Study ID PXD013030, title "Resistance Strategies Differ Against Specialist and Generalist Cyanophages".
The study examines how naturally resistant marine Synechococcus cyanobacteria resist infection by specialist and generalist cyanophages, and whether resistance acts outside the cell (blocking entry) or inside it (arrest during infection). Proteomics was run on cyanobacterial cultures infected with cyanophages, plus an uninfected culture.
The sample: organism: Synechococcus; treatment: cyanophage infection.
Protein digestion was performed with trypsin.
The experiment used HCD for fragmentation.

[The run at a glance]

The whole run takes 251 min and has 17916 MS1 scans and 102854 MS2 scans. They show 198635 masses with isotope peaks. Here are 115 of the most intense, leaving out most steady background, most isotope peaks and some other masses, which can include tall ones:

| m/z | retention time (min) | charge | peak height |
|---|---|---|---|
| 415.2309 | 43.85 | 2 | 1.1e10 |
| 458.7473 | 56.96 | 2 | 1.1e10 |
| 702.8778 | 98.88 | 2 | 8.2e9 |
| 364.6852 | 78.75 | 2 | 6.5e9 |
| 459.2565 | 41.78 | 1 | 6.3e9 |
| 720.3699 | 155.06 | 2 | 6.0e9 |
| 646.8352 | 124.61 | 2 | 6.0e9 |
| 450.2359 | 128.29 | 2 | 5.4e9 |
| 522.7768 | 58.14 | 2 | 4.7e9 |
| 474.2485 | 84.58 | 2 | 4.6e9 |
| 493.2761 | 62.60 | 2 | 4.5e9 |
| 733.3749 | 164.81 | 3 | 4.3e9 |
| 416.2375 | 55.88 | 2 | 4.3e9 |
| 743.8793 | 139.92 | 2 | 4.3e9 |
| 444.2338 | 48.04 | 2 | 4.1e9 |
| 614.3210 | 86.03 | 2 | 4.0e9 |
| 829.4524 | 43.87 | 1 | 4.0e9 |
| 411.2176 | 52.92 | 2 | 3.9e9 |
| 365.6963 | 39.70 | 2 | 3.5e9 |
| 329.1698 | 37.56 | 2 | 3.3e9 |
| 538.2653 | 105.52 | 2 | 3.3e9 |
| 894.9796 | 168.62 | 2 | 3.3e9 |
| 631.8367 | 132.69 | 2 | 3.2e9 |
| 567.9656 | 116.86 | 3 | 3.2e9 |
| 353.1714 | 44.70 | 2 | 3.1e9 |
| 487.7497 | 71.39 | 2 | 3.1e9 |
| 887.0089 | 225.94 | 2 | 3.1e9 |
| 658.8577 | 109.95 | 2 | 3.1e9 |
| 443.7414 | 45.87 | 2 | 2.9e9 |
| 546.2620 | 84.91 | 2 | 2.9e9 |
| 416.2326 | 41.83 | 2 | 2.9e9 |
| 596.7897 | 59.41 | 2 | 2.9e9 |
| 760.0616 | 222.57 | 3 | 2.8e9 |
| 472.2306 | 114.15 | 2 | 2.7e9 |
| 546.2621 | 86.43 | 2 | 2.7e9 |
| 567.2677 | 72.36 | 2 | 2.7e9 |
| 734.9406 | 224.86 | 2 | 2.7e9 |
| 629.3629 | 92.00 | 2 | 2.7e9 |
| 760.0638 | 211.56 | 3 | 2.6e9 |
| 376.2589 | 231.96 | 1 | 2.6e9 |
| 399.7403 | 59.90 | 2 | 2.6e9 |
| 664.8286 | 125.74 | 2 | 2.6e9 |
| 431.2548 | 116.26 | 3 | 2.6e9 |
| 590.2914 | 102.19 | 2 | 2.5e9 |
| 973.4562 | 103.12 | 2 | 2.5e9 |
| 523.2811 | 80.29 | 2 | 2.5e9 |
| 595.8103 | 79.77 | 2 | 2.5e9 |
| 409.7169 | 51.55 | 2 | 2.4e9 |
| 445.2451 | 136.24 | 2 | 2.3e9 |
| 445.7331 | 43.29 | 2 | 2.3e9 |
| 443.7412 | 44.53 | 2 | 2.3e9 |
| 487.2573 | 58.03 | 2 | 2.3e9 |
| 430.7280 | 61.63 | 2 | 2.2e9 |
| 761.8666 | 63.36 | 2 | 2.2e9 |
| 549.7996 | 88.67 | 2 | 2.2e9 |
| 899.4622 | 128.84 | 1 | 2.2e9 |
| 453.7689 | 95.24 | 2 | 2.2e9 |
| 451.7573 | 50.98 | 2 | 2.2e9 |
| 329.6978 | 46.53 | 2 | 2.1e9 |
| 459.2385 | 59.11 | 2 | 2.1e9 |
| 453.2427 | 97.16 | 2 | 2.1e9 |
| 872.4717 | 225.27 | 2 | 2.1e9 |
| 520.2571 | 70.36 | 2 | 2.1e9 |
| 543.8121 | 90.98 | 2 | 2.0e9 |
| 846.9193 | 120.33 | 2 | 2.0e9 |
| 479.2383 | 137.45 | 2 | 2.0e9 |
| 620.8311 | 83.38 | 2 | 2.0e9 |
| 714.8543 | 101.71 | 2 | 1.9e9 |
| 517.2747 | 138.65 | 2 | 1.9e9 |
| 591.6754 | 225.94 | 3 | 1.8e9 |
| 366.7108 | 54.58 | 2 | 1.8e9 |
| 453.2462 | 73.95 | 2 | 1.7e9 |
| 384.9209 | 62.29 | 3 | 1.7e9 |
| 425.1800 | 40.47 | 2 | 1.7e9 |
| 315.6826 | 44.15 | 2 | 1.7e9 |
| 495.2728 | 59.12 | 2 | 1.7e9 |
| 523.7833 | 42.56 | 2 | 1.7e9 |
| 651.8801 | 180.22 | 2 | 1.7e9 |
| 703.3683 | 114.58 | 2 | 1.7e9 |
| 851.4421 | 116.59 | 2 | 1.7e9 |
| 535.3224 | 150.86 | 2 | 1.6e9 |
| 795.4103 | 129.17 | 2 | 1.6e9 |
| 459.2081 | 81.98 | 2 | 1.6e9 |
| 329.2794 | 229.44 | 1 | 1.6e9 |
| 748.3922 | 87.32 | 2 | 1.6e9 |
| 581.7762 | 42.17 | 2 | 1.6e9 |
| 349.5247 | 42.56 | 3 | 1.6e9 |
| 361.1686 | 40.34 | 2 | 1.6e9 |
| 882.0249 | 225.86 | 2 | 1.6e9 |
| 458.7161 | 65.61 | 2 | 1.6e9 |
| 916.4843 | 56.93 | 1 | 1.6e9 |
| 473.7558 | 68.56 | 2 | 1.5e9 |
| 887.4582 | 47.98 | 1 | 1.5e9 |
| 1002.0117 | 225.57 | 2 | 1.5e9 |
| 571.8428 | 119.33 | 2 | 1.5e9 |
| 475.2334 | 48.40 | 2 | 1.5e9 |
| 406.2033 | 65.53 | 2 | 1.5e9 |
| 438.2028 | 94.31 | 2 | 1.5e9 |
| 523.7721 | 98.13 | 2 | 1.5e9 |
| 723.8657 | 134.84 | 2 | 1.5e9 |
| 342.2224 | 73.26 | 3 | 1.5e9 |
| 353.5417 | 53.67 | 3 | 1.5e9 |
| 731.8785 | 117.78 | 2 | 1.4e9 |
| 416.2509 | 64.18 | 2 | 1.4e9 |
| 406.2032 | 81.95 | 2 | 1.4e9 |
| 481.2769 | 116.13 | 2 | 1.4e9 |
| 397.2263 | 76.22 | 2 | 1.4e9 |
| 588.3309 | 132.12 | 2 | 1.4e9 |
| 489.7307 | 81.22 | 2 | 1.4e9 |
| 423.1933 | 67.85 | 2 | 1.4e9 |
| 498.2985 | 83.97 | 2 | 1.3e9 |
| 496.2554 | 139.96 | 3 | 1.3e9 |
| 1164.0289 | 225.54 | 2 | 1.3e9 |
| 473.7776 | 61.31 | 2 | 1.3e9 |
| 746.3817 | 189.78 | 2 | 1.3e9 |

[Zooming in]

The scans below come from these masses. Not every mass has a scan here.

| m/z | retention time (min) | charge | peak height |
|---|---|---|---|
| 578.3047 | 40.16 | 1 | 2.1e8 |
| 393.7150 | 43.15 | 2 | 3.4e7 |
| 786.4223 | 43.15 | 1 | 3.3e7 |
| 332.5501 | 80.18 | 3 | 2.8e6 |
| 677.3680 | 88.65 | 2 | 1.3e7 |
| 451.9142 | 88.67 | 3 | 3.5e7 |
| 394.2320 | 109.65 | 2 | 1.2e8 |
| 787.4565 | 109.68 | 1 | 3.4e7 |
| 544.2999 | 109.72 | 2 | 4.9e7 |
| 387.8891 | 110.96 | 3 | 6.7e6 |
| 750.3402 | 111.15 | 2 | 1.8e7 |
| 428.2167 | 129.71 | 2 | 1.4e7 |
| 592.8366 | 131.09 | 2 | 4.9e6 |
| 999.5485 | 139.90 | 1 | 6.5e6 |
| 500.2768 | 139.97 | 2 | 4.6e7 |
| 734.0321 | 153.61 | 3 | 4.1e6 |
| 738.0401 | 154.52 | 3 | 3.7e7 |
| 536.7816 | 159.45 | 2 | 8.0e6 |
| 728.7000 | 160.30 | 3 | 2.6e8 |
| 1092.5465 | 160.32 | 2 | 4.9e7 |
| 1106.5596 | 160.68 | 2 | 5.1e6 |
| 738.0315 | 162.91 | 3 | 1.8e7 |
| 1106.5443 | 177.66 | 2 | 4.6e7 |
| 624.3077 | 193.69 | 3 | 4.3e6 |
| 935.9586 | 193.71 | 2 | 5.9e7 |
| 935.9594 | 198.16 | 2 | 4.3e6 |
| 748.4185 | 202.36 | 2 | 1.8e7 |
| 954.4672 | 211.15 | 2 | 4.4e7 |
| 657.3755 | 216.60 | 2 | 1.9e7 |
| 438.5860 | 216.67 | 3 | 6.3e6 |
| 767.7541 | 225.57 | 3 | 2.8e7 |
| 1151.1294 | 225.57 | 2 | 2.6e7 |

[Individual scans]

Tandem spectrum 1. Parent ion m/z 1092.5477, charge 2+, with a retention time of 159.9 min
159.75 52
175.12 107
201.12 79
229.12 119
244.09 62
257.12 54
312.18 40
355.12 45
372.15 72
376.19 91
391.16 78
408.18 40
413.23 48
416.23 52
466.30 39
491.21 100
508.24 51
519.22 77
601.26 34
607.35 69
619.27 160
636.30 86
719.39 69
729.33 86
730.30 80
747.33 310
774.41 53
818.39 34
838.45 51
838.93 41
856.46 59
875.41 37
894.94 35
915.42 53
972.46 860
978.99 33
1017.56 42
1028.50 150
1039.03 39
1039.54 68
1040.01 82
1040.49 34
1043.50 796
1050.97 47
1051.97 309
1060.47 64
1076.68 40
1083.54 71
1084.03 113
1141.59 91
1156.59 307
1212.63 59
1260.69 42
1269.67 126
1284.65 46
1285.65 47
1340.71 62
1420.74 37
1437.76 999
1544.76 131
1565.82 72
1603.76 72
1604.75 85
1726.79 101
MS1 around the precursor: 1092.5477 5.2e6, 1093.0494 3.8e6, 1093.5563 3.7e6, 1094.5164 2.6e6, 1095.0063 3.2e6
Proposed peptides:
* DLFDQQPALIAPGGNAYTHR (99%)
Labelled peaks: y(1) = 175.12; y(2) = 312.18; y(3) = 413.23; y(7) = 818.39; y(8) = 875.41; y(9) = 972.46; y(10) = 1043.50; y(11) = 1156.59; y(12) = 1269.67; y(13) = 1340.71; y(14) = 1437.76; y(14)^2 = 719.39; y(15) = 1565.82; b(2) = 229.12; b(3) = 376.19; b(4) = 491.21; b(5) = 619.27; b(6) = 747.33; b(8) = 915.42; b(9) = 1028.50; b(10) = 1141.59; b(11) = 1212.63; y(14)-NH3 = 1420.74; y(15)-H2O^2 = 774.41; y(16)-NH3^2 = 838.93; b(5)-H2O = 601.26; b(6)-NH3 = 730.30; a(2) = 201.12; parent-H2O^2 = 1083.54; parent-NH3^2 = 1084.03; int. DQ = 244.09; int. QQ = 257.12; int. DQQ = 372.15; int. FDQ = 391.16; int. PALIA = 466.30; int. FDQQ = 519.22

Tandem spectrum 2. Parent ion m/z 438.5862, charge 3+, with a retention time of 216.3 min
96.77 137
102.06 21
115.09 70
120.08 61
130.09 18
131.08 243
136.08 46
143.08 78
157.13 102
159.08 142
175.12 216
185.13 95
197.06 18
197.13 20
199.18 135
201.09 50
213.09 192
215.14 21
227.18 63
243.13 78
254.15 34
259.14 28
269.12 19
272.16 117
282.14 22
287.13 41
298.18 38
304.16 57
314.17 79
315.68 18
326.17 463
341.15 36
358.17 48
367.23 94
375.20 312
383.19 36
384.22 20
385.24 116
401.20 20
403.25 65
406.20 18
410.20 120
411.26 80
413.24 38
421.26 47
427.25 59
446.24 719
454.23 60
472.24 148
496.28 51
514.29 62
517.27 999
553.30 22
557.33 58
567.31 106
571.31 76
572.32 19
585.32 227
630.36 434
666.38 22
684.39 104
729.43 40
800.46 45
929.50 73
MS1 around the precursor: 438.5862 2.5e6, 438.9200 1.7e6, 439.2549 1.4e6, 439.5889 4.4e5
Proposed peptides:
* SALIEAVLAAAER (99%)
Labelled peaks: y(1) = 175.12; y(2) = 304.16; y(3) = 375.20; y(4) = 446.24; y(5) = 517.27; y(5)^2 = 259.14; y(6) = 630.36; y(6)^2 = 315.68; y(7) = 729.43; y(8) = 800.46; y(9) = 929.50; b(2) = 159.08; b(3) = 272.16; b(4) = 385.24; b(5) = 514.29; b(6) = 585.32; b(7) = 684.39; y(2)-NH3 = 287.13; y(3)-NH3 = 358.17; b(3)-H2O = 254.15; b(5)-H2O = 496.28; b(6)-H2O = 567.31; b(7)-H2O = 666.38; a(2) = 131.08; a(6) = 557.33; int. AA-CO = 115.09; int. AA = 143.08; int. AL-CO = 157.13; int. AL = 185.13; int. LI-CO = 199.18; int. EA = 201.09; int. IE-CO = 215.14; int. LI = 227.18; int. IE = 243.13; int. IEA = 314.17; int. IEAV = 413.24; int. ALIE = 427.25; E immonium = 102.06

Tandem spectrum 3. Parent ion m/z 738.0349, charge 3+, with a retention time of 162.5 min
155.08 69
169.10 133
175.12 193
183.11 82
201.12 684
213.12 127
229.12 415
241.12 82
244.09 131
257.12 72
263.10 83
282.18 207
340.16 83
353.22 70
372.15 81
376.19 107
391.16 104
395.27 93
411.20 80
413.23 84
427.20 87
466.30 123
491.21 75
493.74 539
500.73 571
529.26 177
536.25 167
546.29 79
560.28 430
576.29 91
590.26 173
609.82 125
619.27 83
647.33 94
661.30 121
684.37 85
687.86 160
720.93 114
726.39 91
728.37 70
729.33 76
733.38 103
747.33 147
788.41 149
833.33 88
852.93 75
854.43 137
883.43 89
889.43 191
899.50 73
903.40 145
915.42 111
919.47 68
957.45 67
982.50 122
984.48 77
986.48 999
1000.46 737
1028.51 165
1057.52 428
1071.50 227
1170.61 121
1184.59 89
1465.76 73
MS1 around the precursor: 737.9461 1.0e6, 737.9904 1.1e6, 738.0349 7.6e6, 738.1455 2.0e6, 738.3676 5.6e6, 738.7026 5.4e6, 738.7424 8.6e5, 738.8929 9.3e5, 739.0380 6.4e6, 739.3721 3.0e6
Proposed peptides: unknown

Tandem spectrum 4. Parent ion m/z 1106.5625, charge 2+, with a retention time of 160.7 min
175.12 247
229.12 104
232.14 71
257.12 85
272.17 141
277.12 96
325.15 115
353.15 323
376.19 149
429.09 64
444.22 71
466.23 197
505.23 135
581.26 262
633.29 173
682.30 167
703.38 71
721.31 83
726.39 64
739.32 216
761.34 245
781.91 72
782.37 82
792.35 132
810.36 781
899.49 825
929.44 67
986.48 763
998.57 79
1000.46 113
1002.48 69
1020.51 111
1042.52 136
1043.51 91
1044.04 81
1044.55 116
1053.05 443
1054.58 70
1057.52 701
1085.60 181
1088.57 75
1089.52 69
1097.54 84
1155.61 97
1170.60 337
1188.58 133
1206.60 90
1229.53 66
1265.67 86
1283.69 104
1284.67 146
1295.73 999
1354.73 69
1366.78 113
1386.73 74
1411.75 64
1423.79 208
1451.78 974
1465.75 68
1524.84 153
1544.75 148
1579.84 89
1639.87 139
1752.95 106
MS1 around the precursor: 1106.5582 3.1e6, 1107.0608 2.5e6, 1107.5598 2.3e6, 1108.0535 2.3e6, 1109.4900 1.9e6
Proposed peptides: none found

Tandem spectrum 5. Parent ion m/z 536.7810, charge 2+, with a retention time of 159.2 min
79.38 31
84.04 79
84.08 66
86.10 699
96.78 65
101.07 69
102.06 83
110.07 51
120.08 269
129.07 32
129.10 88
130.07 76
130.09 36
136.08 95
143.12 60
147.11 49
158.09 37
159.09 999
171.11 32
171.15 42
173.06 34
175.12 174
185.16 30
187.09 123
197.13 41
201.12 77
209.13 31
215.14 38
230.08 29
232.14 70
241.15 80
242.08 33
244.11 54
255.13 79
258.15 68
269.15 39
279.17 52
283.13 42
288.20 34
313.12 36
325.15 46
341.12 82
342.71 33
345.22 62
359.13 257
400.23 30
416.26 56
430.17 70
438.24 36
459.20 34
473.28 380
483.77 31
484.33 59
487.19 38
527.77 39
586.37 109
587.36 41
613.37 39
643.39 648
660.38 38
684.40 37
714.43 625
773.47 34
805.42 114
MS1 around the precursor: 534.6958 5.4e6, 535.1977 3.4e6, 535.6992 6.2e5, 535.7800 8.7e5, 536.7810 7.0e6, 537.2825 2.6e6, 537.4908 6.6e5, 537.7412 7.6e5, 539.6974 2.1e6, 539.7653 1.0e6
Proposed peptides: not identified

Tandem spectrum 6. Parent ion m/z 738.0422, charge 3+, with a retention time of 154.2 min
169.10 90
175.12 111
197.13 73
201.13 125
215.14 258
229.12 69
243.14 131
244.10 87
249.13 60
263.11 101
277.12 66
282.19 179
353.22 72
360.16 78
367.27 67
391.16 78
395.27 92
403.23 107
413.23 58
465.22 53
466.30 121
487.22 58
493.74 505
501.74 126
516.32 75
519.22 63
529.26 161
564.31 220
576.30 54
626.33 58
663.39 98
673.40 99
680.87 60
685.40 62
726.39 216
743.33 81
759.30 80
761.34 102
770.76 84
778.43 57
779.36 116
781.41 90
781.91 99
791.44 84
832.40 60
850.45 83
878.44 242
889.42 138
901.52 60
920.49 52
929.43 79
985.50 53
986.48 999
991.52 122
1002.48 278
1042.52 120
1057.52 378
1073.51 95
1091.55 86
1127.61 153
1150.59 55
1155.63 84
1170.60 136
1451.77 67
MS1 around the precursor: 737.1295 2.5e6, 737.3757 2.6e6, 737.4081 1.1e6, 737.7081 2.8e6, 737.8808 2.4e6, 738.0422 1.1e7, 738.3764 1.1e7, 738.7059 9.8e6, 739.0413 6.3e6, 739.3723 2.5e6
Proposed peptides: none found

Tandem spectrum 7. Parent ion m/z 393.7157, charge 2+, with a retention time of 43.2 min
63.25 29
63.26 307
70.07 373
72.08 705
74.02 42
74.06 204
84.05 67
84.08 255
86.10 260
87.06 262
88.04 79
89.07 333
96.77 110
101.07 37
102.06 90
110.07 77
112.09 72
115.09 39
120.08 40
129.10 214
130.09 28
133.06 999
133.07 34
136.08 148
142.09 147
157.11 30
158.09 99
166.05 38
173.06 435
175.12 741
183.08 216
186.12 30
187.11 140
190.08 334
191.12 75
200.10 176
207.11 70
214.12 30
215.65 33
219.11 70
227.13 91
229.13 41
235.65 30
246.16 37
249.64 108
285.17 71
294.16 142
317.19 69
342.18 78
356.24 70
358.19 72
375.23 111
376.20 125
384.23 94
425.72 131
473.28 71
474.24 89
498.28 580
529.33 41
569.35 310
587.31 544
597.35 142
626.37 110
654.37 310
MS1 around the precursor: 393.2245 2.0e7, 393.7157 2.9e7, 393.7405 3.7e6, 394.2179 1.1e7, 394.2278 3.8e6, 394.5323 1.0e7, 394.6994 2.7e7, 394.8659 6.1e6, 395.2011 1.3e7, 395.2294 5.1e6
Proposed peptides:
* RQVNVGN (95%)
Labelled peaks: y(1) = 133.06; y(2) = 190.08; b(2) = 285.17; b(3) = 384.23; b(4) = 498.28; b(4)^2 = 249.64; b(5) = 597.35; b(6) = 654.37; y(2)-NH3 = 173.06; a(3) = 356.24; a(5) = 569.35; a(6) = 626.37; int. QVN = 342.18; V immonium = 72.08; Q-NH3 immonium = 84.05; N immonium = 87.06; Q immonium = 101.07; R-NH3 immonium = 112.09

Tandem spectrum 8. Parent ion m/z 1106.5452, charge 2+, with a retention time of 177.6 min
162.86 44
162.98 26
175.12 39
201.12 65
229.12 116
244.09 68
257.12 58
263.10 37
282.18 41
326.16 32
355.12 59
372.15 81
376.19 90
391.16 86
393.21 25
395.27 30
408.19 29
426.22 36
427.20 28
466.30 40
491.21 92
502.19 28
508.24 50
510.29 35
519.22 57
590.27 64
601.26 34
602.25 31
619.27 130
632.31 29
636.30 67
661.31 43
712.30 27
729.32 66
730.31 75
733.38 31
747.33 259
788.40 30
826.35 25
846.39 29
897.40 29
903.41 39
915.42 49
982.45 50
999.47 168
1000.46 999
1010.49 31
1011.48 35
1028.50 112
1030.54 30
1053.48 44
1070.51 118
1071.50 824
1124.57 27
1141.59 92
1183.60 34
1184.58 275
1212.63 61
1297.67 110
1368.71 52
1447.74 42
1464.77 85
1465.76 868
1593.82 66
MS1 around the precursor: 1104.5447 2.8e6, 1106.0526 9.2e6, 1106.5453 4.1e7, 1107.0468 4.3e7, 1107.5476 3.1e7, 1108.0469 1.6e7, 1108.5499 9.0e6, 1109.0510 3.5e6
Compared with scan 1, the neutral mass is about 27.99 Da heavier. Shared peaks include scan 1's b(4), b(5), b(6), b(8), b(9), b(10), b(11) and y(1). Moved by the same mass: scan 1's y(7) to 846.39, y(8) to 903.41, y(9) to 1000.46, y(10) to 1071.50, y(11) to 1184.58.
Proposed peptides:
* DLFDQQPALIAPGGNAYT(+27.99)HR (80%)
* none of these (20%)
Labelled peaks: y(1) = 175.12; y(7) = 846.39; y(8) = 903.41; y(9) = 1000.46; y(10) = 1071.50; y(11) = 1184.58; y(12) = 1297.67; y(13) = 1368.71; y(14) = 1465.76; y(14)^2 = 733.38; y(15) = 1593.82; b(2) = 229.12; b(3) = 376.19; b(4) = 491.21; b(5) = 619.27; b(6) = 747.33; b(8) = 915.42; b(9) = 1028.50; b(10) = 1141.59; b(11) = 1212.63; y(9)-H2O = 982.45; y(10)-H2O = 1053.48; y(14)-H2O = 1447.74; y(15)-H2O^2 = 788.40; b(5)-H2O = 601.26; b(5)-NH3 = 602.25; b(6)-H2O = 729.32; b(6)-NH3 = 730.31; b(9)-H2O = 1010.49; b(9)-NH3 = 1011.48; b(10)-NH3 = 1124.57; a(2) = 201.12; int. DQ = 244.09; int. QQ = 257.12; int. FD = 263.10; int. PAL = 282.18; int. DQQ = 372.15; int. FDQ = 391.16; int. PALI = 395.27; int. PALIA = 466.30; int. FDQQ = 519.22

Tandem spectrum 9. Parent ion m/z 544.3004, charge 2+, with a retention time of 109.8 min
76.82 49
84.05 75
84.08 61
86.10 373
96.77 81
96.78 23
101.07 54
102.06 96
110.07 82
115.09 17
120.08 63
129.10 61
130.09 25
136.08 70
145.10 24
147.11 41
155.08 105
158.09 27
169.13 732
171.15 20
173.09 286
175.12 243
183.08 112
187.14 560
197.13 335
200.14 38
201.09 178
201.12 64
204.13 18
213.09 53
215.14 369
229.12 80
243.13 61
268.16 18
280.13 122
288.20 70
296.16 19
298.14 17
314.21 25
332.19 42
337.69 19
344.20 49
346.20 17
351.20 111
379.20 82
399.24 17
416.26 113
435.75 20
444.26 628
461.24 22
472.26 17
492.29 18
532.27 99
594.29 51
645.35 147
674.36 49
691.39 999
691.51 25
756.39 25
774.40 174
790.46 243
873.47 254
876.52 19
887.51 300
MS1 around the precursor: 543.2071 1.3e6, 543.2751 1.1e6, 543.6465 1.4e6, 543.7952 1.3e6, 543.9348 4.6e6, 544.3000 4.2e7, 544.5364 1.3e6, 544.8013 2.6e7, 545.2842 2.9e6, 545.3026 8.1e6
Proposed peptides:
* TLVELAEQGK (90%)
Labelled peaks: y(1) = 147.11; y(2) = 204.13; y(3) = 332.19; y(4) = 461.24; y(5) = 532.27; y(6) = 645.35; y(7) = 774.40; y(8) = 873.47; b(2) = 215.14; b(3) = 314.21; y(1)-H2O = 129.10; y(1)-NH3 = 130.09; y(7)-H2O = 756.39; b(2)-H2O = 197.13; a(2) = 187.14; E-H2O immonium = 84.05; K-NH3 immonium = 84.08; L/I immonium = 86.10; Q immonium = 101.07; E immonium = 102.06

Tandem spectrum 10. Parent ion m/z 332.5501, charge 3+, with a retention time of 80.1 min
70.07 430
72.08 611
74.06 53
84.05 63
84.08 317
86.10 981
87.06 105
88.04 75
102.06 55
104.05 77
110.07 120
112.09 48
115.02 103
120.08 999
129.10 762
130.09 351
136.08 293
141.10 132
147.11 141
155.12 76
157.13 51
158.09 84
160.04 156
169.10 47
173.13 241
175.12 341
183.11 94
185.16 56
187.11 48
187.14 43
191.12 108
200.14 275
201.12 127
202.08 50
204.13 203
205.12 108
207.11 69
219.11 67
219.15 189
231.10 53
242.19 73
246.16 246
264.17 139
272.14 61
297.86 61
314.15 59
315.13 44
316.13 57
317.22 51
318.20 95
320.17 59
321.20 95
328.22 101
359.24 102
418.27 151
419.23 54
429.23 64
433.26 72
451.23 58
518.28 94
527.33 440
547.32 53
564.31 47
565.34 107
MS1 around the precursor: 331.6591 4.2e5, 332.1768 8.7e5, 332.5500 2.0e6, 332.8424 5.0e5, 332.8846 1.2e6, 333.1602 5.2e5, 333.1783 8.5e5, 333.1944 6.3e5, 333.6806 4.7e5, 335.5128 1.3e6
Proposed peptides:
* NILKPALAR (98%)
Labelled peaks: y(1) = 175.12; y(2) = 246.16; y(3) = 359.24; y(5) = 527.33; y(5)^2 = 264.17; y(6)^2 = 328.22; y(1)-NH3 = 158.09; a(1) = 87.06; a(2) = 200.14; P immonium = 70.07; K-NH3 immonium = 84.08; L/I immonium = 86.10; R-NH3 immonium = 112.09

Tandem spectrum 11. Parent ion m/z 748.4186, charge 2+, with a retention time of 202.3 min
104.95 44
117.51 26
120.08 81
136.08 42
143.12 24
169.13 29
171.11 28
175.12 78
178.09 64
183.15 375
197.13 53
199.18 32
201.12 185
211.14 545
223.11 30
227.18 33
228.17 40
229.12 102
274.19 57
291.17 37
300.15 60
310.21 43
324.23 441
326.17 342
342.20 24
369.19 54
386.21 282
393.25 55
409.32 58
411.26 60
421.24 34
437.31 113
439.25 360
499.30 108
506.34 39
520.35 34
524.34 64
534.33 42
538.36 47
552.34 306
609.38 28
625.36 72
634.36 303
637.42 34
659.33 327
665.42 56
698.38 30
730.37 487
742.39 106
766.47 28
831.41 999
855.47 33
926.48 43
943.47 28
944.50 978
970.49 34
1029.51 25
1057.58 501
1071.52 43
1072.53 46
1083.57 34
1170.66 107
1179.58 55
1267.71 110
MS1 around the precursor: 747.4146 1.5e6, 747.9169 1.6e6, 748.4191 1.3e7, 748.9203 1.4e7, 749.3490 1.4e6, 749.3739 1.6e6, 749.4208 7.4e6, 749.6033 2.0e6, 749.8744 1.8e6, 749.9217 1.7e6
Proposed peptides: unidentified

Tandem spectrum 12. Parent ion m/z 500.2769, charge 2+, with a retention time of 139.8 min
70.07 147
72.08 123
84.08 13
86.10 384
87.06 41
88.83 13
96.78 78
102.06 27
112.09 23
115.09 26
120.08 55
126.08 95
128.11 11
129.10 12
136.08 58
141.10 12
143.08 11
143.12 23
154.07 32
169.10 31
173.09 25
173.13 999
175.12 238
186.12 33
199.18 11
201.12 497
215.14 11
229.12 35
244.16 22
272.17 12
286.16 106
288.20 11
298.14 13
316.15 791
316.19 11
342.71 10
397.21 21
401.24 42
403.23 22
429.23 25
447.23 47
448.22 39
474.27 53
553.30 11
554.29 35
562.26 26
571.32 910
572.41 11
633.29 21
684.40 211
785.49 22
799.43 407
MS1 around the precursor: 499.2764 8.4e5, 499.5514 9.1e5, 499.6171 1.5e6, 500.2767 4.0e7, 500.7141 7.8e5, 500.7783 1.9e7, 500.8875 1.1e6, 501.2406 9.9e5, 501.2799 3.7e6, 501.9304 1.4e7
Proposed peptides:
* SLDLPALDR (99%)
Labelled peaks: y(1) = 175.12; y(3) = 403.23; y(4) = 474.27; y(5) = 571.32; y(5)^2 = 286.16; y(6) = 684.40; y(6)^2 = 342.71; y(7) = 799.43; b(2) = 201.12; b(3) = 316.15; b(4) = 429.23; y(5)-H2O = 553.30; y(5)-NH3 = 554.29; b(3)-H2O = 298.14; a(2) = 173.13; a(4) = 401.24; int. PA-CO = 141.10; int. PA = 169.10; int. LD = 229.12; int. DLPA = 397.21; P immonium = 70.07; L/I immonium = 86.10; R-NH3 immonium = 112.09

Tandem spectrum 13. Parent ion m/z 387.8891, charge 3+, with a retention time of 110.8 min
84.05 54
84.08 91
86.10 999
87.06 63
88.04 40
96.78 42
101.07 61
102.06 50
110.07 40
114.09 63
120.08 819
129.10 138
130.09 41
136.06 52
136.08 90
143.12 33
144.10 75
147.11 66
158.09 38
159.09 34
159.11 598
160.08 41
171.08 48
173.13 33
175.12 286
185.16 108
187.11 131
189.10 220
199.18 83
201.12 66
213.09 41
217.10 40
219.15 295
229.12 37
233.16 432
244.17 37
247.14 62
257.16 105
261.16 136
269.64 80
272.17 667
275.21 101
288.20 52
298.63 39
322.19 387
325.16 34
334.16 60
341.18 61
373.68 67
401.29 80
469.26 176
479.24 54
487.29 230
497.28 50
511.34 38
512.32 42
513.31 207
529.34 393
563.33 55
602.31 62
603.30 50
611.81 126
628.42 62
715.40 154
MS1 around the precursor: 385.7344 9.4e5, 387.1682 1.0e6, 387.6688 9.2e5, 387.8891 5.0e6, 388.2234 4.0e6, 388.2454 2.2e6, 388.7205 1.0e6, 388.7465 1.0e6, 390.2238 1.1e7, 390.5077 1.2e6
Proposed peptides:
* SVFIIDPS(+27.99)KK (70%)
* none of these (30%)
Labelled peaks: y(1) = 147.11; y(2) = 275.21; y(4) = 487.29; y(5) = 602.31; y(6) = 715.40; b(2) = 187.11; y(1)-H2O = 129.10; y(1)-NH3 = 130.09; a(2) = 159.11; int. PS(+27.99)K = 341.18; K-NH3 immonium = 84.08; L/I immonium = 86.10; D immonium = 88.04; F immonium = 120.08

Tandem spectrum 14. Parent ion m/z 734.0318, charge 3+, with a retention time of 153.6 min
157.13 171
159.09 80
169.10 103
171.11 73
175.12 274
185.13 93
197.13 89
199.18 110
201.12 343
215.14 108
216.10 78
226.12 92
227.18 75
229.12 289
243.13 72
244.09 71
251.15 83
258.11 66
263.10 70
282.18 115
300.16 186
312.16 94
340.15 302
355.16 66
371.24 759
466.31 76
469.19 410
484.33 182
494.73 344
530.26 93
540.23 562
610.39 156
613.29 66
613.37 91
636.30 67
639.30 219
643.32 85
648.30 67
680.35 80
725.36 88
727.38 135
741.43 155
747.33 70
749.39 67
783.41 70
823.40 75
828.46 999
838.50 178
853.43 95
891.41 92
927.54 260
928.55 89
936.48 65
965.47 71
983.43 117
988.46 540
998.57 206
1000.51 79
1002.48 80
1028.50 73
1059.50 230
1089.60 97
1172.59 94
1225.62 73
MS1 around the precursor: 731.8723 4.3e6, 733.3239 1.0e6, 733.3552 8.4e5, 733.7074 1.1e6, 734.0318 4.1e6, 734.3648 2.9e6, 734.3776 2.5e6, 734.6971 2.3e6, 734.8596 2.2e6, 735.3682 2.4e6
Proposed peptides:
* DLFDQQPALIAPGGNAYTH(+15.99)R (25%)
* DLFDQQPALIAP(+15.99)GGNAYTHR (15%)
* none of these (60%)
Labelled peaks for the first candidate: y(1) = 175.12; y(8) = 891.41; y(9) = 988.46; y(9)^2 = 494.73; y(10) = 1059.50; y(10)^2 = 530.26; y(11) = 1172.59; y(14)^2 = 727.38; b(2) = 229.12; b(6) = 747.33; b(9) = 1028.50; a(2) = 201.12; a(9) = 1000.51; int. APG = 226.12; int. PAL = 282.18; int. PALIA = 466.31

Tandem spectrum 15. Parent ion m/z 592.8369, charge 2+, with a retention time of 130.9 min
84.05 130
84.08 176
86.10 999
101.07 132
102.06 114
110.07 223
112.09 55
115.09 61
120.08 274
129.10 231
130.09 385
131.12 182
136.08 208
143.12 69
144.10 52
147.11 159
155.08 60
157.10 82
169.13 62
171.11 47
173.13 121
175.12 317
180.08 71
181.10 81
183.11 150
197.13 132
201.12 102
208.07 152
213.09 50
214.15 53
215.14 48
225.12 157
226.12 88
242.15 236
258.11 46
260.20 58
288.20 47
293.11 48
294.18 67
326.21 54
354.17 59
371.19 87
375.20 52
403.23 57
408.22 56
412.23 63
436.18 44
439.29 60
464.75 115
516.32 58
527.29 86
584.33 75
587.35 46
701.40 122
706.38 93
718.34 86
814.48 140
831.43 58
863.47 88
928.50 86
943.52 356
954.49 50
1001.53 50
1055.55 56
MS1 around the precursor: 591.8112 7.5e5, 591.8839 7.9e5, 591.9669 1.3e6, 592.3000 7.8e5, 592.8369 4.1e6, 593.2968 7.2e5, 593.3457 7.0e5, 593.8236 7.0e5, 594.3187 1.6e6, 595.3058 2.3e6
Proposed peptides:
* LQELNALVER (95%)
Labelled peaks: y(1) = 175.12; y(3) = 403.23; y(4) = 516.32; y(5) = 587.35; y(5)^2 = 294.18; y(6) = 701.40; y(7) = 814.48; y(8) = 943.52; b(2) = 242.15; b(3) = 371.19; y(9)-H2O^2 = 527.29; b(2)-NH3 = 225.12; b(3)-NH3 = 354.17; a(2) = 214.15; E-H2O immonium = 84.05; L/I immonium = 86.10; Q immonium = 101.07; E immonium = 102.06; R-NH3 immonium = 112.09

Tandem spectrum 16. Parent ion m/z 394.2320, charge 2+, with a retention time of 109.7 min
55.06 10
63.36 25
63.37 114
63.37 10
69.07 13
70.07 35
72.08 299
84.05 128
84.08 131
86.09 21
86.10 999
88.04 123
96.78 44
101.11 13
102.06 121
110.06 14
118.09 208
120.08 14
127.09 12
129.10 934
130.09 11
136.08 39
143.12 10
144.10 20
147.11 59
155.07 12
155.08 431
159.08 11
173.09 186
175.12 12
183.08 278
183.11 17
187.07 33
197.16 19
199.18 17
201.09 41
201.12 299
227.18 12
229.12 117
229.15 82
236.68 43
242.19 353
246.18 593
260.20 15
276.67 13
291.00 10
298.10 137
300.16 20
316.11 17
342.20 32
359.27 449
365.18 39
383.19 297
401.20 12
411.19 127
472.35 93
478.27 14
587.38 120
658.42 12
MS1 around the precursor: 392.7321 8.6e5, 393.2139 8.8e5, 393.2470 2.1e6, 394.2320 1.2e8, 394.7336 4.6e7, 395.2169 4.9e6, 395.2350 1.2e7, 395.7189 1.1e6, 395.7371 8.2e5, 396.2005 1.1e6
Proposed peptides:
* EADILKV (99%)
Labelled peaks: y(1) = 118.09; y(2) = 246.18; y(3) = 359.27; y(4) = 472.35; y(4)^2 = 236.68; y(5) = 587.38; y(6) = 658.42; b(2) = 201.09; b(3) = 316.11; y(2)-NH3 = 229.15; b(2)-H2O = 183.08; b(3)-H2O = 298.10; b(4)-H2O = 411.19; a(1) = 102.06; a(2) = 173.09; int. AD-CO = 159.08; int. AD = 187.07; int. IL-CO = 199.18; int. DI-CO = 201.12; int. IL = 227.18; int. DI = 229.12; int. LK = 242.19; int. ADI = 300.16; int. DIL = 342.20; V immonium = 72.08; E-H2O immonium = 84.05; K-NH3 immonium = 84.08; L/I immonium = 86.10; D immonium = 88.04; K immonium = 101.11

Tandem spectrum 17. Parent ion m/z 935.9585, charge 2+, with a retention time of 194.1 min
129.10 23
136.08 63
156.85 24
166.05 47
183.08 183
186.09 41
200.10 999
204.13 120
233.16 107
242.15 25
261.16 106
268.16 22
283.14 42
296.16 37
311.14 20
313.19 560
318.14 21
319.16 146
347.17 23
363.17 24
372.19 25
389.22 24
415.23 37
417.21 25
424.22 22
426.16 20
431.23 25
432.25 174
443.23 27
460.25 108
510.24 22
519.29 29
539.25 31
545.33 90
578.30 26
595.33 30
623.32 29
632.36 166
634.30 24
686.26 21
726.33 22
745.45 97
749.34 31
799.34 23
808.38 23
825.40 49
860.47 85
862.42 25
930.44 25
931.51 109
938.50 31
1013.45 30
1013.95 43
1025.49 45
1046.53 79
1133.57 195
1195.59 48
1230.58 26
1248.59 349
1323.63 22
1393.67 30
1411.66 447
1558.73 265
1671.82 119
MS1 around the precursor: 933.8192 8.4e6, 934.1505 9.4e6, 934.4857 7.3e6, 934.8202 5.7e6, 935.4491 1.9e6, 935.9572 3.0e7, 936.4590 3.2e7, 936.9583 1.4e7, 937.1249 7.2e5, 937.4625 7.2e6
Proposed peptides:
* AQLFYDSDADLSLLS(+27.99)GK (90%)
Labelled peaks: y(2) = 204.13; y(3) = 319.16; y(4) = 432.25; y(5) = 545.33; y(6) = 632.36; y(7) = 745.45; y(8) = 860.47; y(9) = 931.51; y(10) = 1046.53; y(11) = 1133.57; y(12) = 1248.59; y(13) = 1411.66; y(14) = 1558.73; y(15) = 1671.82; b(2) = 200.10; b(3) = 313.19; b(4) = 460.25; b(5) = 623.32; y(1)-H2O = 129.10; y(12)-H2O = 1230.58; b(2)-NH3 = 183.08; b(3)-NH3 = 296.16; b(4)-NH3 = 443.23; a(5) = 595.33; int. LF-CO = 233.16; int. QL = 242.15; int. LF = 261.16; int. FY-CO = 283.14; int. FY = 311.14; int. QLF = 389.22; int. LFY = 424.22; int. FYD = 426.16; int. LFYD = 539.25; Y immonium = 136.08

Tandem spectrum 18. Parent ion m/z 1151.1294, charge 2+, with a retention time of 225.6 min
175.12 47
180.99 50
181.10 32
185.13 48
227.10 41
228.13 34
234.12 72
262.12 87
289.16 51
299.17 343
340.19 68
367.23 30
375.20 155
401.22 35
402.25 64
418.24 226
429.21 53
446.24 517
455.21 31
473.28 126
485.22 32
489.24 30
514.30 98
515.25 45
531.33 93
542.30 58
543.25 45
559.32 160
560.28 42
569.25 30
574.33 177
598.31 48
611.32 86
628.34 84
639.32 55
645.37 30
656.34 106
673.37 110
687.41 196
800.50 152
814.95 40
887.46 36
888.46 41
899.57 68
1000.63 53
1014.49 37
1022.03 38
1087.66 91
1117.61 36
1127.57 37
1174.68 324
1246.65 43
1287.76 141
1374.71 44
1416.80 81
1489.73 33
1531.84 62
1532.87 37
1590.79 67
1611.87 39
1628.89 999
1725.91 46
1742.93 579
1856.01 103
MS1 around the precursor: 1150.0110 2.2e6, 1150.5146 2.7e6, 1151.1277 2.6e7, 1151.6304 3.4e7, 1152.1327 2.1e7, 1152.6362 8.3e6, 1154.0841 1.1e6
Proposed peptides:
* ALNFINPDEISSTVLLTALNR (99%)
Labelled peaks: y(1) = 175.12; y(2) = 289.16; y(3) = 402.25; y(4) = 473.28; y(5) = 574.33; y(6) = 687.41; y(7) = 800.50; y(8) = 899.57; y(11) = 1174.68; y(12) = 1287.76; y(13) = 1416.80; y(14) = 1531.84; y(15) = 1628.89; y(15)^2 = 814.95; y(16) = 1742.93; y(17) = 1856.01; b(2) = 185.13; b(3) = 299.17; b(4) = 446.24; b(5) = 559.32; b(6) = 673.37; b(9) = 1014.49; b(10) = 1127.57; y(15)-NH3 = 1611.87; y(16)-NH3 = 1725.91; b(4)-NH3 = 429.21; b(6)-NH3 = 656.34; a(4) = 418.24; a(5) = 531.33; a(6) = 645.37; int. LN = 228.13; int. NF-CO = 234.12; int. NF = 262.12; int. LNF = 375.20; int. PDEI = 455.21; int. NFIN = 489.24

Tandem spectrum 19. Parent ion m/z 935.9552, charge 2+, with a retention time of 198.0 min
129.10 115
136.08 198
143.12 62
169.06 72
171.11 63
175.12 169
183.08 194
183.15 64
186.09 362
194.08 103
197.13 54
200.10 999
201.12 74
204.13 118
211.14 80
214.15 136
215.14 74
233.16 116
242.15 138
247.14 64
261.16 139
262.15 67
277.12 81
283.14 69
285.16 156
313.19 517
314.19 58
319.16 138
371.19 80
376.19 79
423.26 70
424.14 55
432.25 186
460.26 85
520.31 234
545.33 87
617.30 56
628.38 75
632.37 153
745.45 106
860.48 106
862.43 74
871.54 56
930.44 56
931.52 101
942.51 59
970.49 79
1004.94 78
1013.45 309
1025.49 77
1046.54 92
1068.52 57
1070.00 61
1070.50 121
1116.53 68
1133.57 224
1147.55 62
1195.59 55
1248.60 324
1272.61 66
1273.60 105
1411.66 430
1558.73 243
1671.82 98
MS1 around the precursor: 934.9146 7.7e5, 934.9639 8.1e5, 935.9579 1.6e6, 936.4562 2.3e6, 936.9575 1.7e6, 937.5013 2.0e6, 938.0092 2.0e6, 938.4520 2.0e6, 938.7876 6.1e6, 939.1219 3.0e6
Same precursor as scan 17, but 4 min later. Recurring here: that scan's y(8), y(9), y(10), y(11), y(12), y(13), y(14) and y(15).
Proposed peptides:
* AQLFYDSDADLSLLS(+27.99)GK (90%)
Labelled peaks: y(2) = 204.13; y(3) = 319.16; y(4) = 432.25; y(5) = 545.33; y(6) = 632.37; y(7) = 745.45; y(8) = 860.48; y(9) = 931.52; y(10) = 1046.54; y(11) = 1133.57; y(12) = 1248.60; y(13) = 1411.66; y(14) = 1558.73; y(15) = 1671.82; b(2) = 200.10; b(3) = 313.19; b(4) = 460.26; y(1)-H2O = 129.10; b(2)-NH3 = 183.08; int. LS = 201.12; int. QL-CO = 214.15; int. LF-CO = 233.16; int. QL = 242.15; int. LF = 261.16; Y immonium = 136.08

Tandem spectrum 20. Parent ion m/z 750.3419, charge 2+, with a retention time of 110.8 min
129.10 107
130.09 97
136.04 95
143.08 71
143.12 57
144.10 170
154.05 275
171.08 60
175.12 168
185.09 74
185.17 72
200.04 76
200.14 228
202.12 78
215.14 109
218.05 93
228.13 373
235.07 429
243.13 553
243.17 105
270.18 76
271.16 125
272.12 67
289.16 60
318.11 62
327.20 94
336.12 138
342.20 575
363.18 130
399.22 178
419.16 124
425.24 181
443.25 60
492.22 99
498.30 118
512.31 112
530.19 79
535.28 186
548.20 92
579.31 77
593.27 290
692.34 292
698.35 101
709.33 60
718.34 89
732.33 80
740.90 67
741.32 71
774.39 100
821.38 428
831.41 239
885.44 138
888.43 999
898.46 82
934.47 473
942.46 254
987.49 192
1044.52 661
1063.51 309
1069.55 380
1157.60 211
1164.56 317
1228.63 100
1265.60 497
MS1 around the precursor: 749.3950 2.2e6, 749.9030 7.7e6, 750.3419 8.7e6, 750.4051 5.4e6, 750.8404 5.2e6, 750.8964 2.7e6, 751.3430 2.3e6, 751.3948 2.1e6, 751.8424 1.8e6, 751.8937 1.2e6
Proposed peptides:
* SM(+15.99)TTELEVTEGMR (99%)
Labelled peaks: y(1) = 175.12; y(3) = 363.18; y(4) = 492.22; y(5) = 593.27; y(6) = 692.34; y(7) = 821.38; y(8) = 934.47; y(9) = 1063.51; y(10) = 1164.56; y(11) = 1265.60; b(2) = 235.07; b(3) = 336.12; b(2)-CH4SO = 171.08; b(3)-CH4SO = 272.12; b(3)-H2O = 318.11; b(4)-H2O = 419.16; b(5)-H2O = 548.20; parent-CH4SO^2 = 718.34; int. LEVT = 443.25
Further peaks fit a co-eluting peptide: IEVIGVGGGGSNAVNR (2+, m/z 749.90): b(2) = 243.13; y(2) = 289.16; b(3) = 342.20; b(5) = 512.31; y(8) = 774.39; y(9) = 831.41; y(10) = 888.43; y(11) = 987.49; y(12) = 1044.52; y(13) = 1157.60

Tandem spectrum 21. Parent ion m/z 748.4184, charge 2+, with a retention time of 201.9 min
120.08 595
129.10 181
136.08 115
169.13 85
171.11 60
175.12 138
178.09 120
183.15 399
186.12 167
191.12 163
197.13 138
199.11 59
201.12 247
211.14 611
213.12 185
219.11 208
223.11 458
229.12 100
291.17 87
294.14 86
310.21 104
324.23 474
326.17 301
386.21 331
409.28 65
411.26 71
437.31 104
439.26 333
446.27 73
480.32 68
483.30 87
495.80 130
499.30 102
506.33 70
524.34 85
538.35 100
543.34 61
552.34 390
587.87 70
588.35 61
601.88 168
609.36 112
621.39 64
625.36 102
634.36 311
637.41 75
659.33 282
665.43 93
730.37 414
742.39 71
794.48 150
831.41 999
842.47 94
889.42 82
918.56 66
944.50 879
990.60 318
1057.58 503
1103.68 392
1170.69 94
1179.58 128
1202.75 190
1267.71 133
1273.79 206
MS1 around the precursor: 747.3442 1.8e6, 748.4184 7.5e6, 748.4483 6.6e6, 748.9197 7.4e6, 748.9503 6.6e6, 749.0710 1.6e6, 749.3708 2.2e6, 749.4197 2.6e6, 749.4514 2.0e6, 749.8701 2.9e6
Proposed peptides: unidentified

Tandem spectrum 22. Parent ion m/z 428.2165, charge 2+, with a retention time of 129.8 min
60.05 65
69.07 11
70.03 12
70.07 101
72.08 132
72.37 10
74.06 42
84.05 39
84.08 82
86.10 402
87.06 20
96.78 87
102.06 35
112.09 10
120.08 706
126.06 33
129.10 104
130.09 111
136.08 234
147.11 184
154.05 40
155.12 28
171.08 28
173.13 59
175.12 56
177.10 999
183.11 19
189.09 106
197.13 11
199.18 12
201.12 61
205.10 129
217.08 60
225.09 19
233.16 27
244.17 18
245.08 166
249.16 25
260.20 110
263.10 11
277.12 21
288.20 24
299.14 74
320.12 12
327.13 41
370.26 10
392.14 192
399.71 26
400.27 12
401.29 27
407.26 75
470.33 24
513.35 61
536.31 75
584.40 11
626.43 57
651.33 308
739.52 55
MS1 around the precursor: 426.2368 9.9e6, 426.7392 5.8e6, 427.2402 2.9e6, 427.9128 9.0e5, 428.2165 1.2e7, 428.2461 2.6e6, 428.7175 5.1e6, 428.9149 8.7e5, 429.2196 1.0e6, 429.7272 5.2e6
Proposed peptides:
* GFDEFIK (90%)
Labelled peaks: y(1) = 147.11; y(2) = 260.20; y(3) = 407.26; y(4) = 536.31; y(5) = 651.33; y(6)^2 = 399.71; b(2) = 205.10; b(3) = 320.12; y(1)-H2O = 129.10; y(1)-NH3 = 130.09; a(2) = 177.10; int. DE-CO = 217.08; int. DE = 245.08; int. FD = 263.10; int. EF = 277.12; int. FDE = 392.14; E-H2O immonium = 84.05; K-NH3 immonium = 84.08; L/I immonium = 86.10; E immonium = 102.06; F immonium = 120.08

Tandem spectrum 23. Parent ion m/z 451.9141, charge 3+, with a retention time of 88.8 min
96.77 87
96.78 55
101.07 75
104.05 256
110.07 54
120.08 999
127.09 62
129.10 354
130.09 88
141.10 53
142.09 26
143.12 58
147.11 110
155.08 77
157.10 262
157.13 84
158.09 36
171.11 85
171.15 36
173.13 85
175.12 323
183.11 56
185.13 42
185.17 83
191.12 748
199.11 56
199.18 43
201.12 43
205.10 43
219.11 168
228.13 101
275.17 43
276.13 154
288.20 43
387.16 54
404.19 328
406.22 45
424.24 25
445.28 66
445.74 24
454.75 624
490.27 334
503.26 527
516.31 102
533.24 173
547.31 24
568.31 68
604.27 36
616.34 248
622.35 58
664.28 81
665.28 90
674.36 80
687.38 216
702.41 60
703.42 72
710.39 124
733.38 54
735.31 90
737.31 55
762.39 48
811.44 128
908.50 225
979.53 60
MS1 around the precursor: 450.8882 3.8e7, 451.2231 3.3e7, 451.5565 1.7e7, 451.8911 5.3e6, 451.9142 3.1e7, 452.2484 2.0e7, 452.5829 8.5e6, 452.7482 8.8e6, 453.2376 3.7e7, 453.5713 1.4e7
Proposed peptides:
* AFGVAPTGHAGLGAK (99%)
Labelled peaks: y(1) = 147.11; y(3) = 275.17; y(5) = 445.28; y(6) = 516.31; y(8) = 710.39; y(9) = 811.44; y(9)^2 = 406.22; y(10) = 908.50; y(10)^2 = 454.75; y(11) = 979.53; y(11)^2 = 490.27; y(13)^2 = 568.31; b(2) = 219.11; b(3) = 276.13; y(1)-H2O = 129.10; y(1)-NH3 = 130.09; y(2)-NH3 = 201.12; y(10)-H2O^2 = 445.74; a(2) = 191.12; int. VA-CO = 143.12; int. GV = 157.10; int. VA = 171.11; int. PT = 199.11; int. FG = 205.10; int. GVA = 228.13; H immonium = 110.07; F immonium = 120.08

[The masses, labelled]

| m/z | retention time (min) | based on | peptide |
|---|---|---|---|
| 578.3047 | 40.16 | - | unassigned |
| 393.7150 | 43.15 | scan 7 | RQVNVGN |
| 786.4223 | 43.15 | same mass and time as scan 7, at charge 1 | RQVNVGN |
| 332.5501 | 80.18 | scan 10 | NILKPALAR |
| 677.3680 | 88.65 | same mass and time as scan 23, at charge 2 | AFGVAPTGHAGLGAK |
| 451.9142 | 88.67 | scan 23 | AFGVAPTGHAGLGAK |
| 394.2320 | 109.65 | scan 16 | EADILKV |
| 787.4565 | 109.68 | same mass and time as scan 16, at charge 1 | EADILKV |
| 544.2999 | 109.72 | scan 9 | TLVELAEQGK |
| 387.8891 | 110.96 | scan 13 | SVFIIDPS(+27.99)KK (uncertain) |
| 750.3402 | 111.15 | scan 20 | SM(+15.99)TTELEVTEGMR |
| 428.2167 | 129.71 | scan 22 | GFDEFIK |
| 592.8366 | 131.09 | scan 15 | LQELNALVER |
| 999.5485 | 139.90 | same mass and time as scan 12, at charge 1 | SLDLPALDR |
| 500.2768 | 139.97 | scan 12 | SLDLPALDR |
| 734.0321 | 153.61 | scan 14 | DLFDQQPALIAPGGNAYTH(+15.99)R (only a guess) |
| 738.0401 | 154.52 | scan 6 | unassigned |
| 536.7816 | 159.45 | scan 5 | unassigned |
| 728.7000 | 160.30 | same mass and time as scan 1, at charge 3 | DLFDQQPALIAPGGNAYTHR |
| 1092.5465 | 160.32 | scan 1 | DLFDQQPALIAPGGNAYTHR |
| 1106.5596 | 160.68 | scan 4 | unassigned |
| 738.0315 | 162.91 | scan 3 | unassigned |
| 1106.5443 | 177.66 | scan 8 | DLFDQQPALIAPGGNAYT(+27.99)HR (uncertain) |
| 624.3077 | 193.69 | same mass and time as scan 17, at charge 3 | AQLFYDSDADLSLLS(+27.99)GK |
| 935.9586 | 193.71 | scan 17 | AQLFYDSDADLSLLS(+27.99)GK |
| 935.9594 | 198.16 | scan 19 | AQLFYDSDADLSLLS(+27.99)GK |
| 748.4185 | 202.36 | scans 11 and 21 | unassigned |
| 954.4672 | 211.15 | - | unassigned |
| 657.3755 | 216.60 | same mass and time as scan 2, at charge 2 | SALIEAVLAAAER |
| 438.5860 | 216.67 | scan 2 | SALIEAVLAAAER |
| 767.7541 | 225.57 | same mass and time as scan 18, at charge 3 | ALNFINPDEISSTVLLTALNR |
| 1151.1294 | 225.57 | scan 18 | ALNFINPDEISSTVLLTALNR |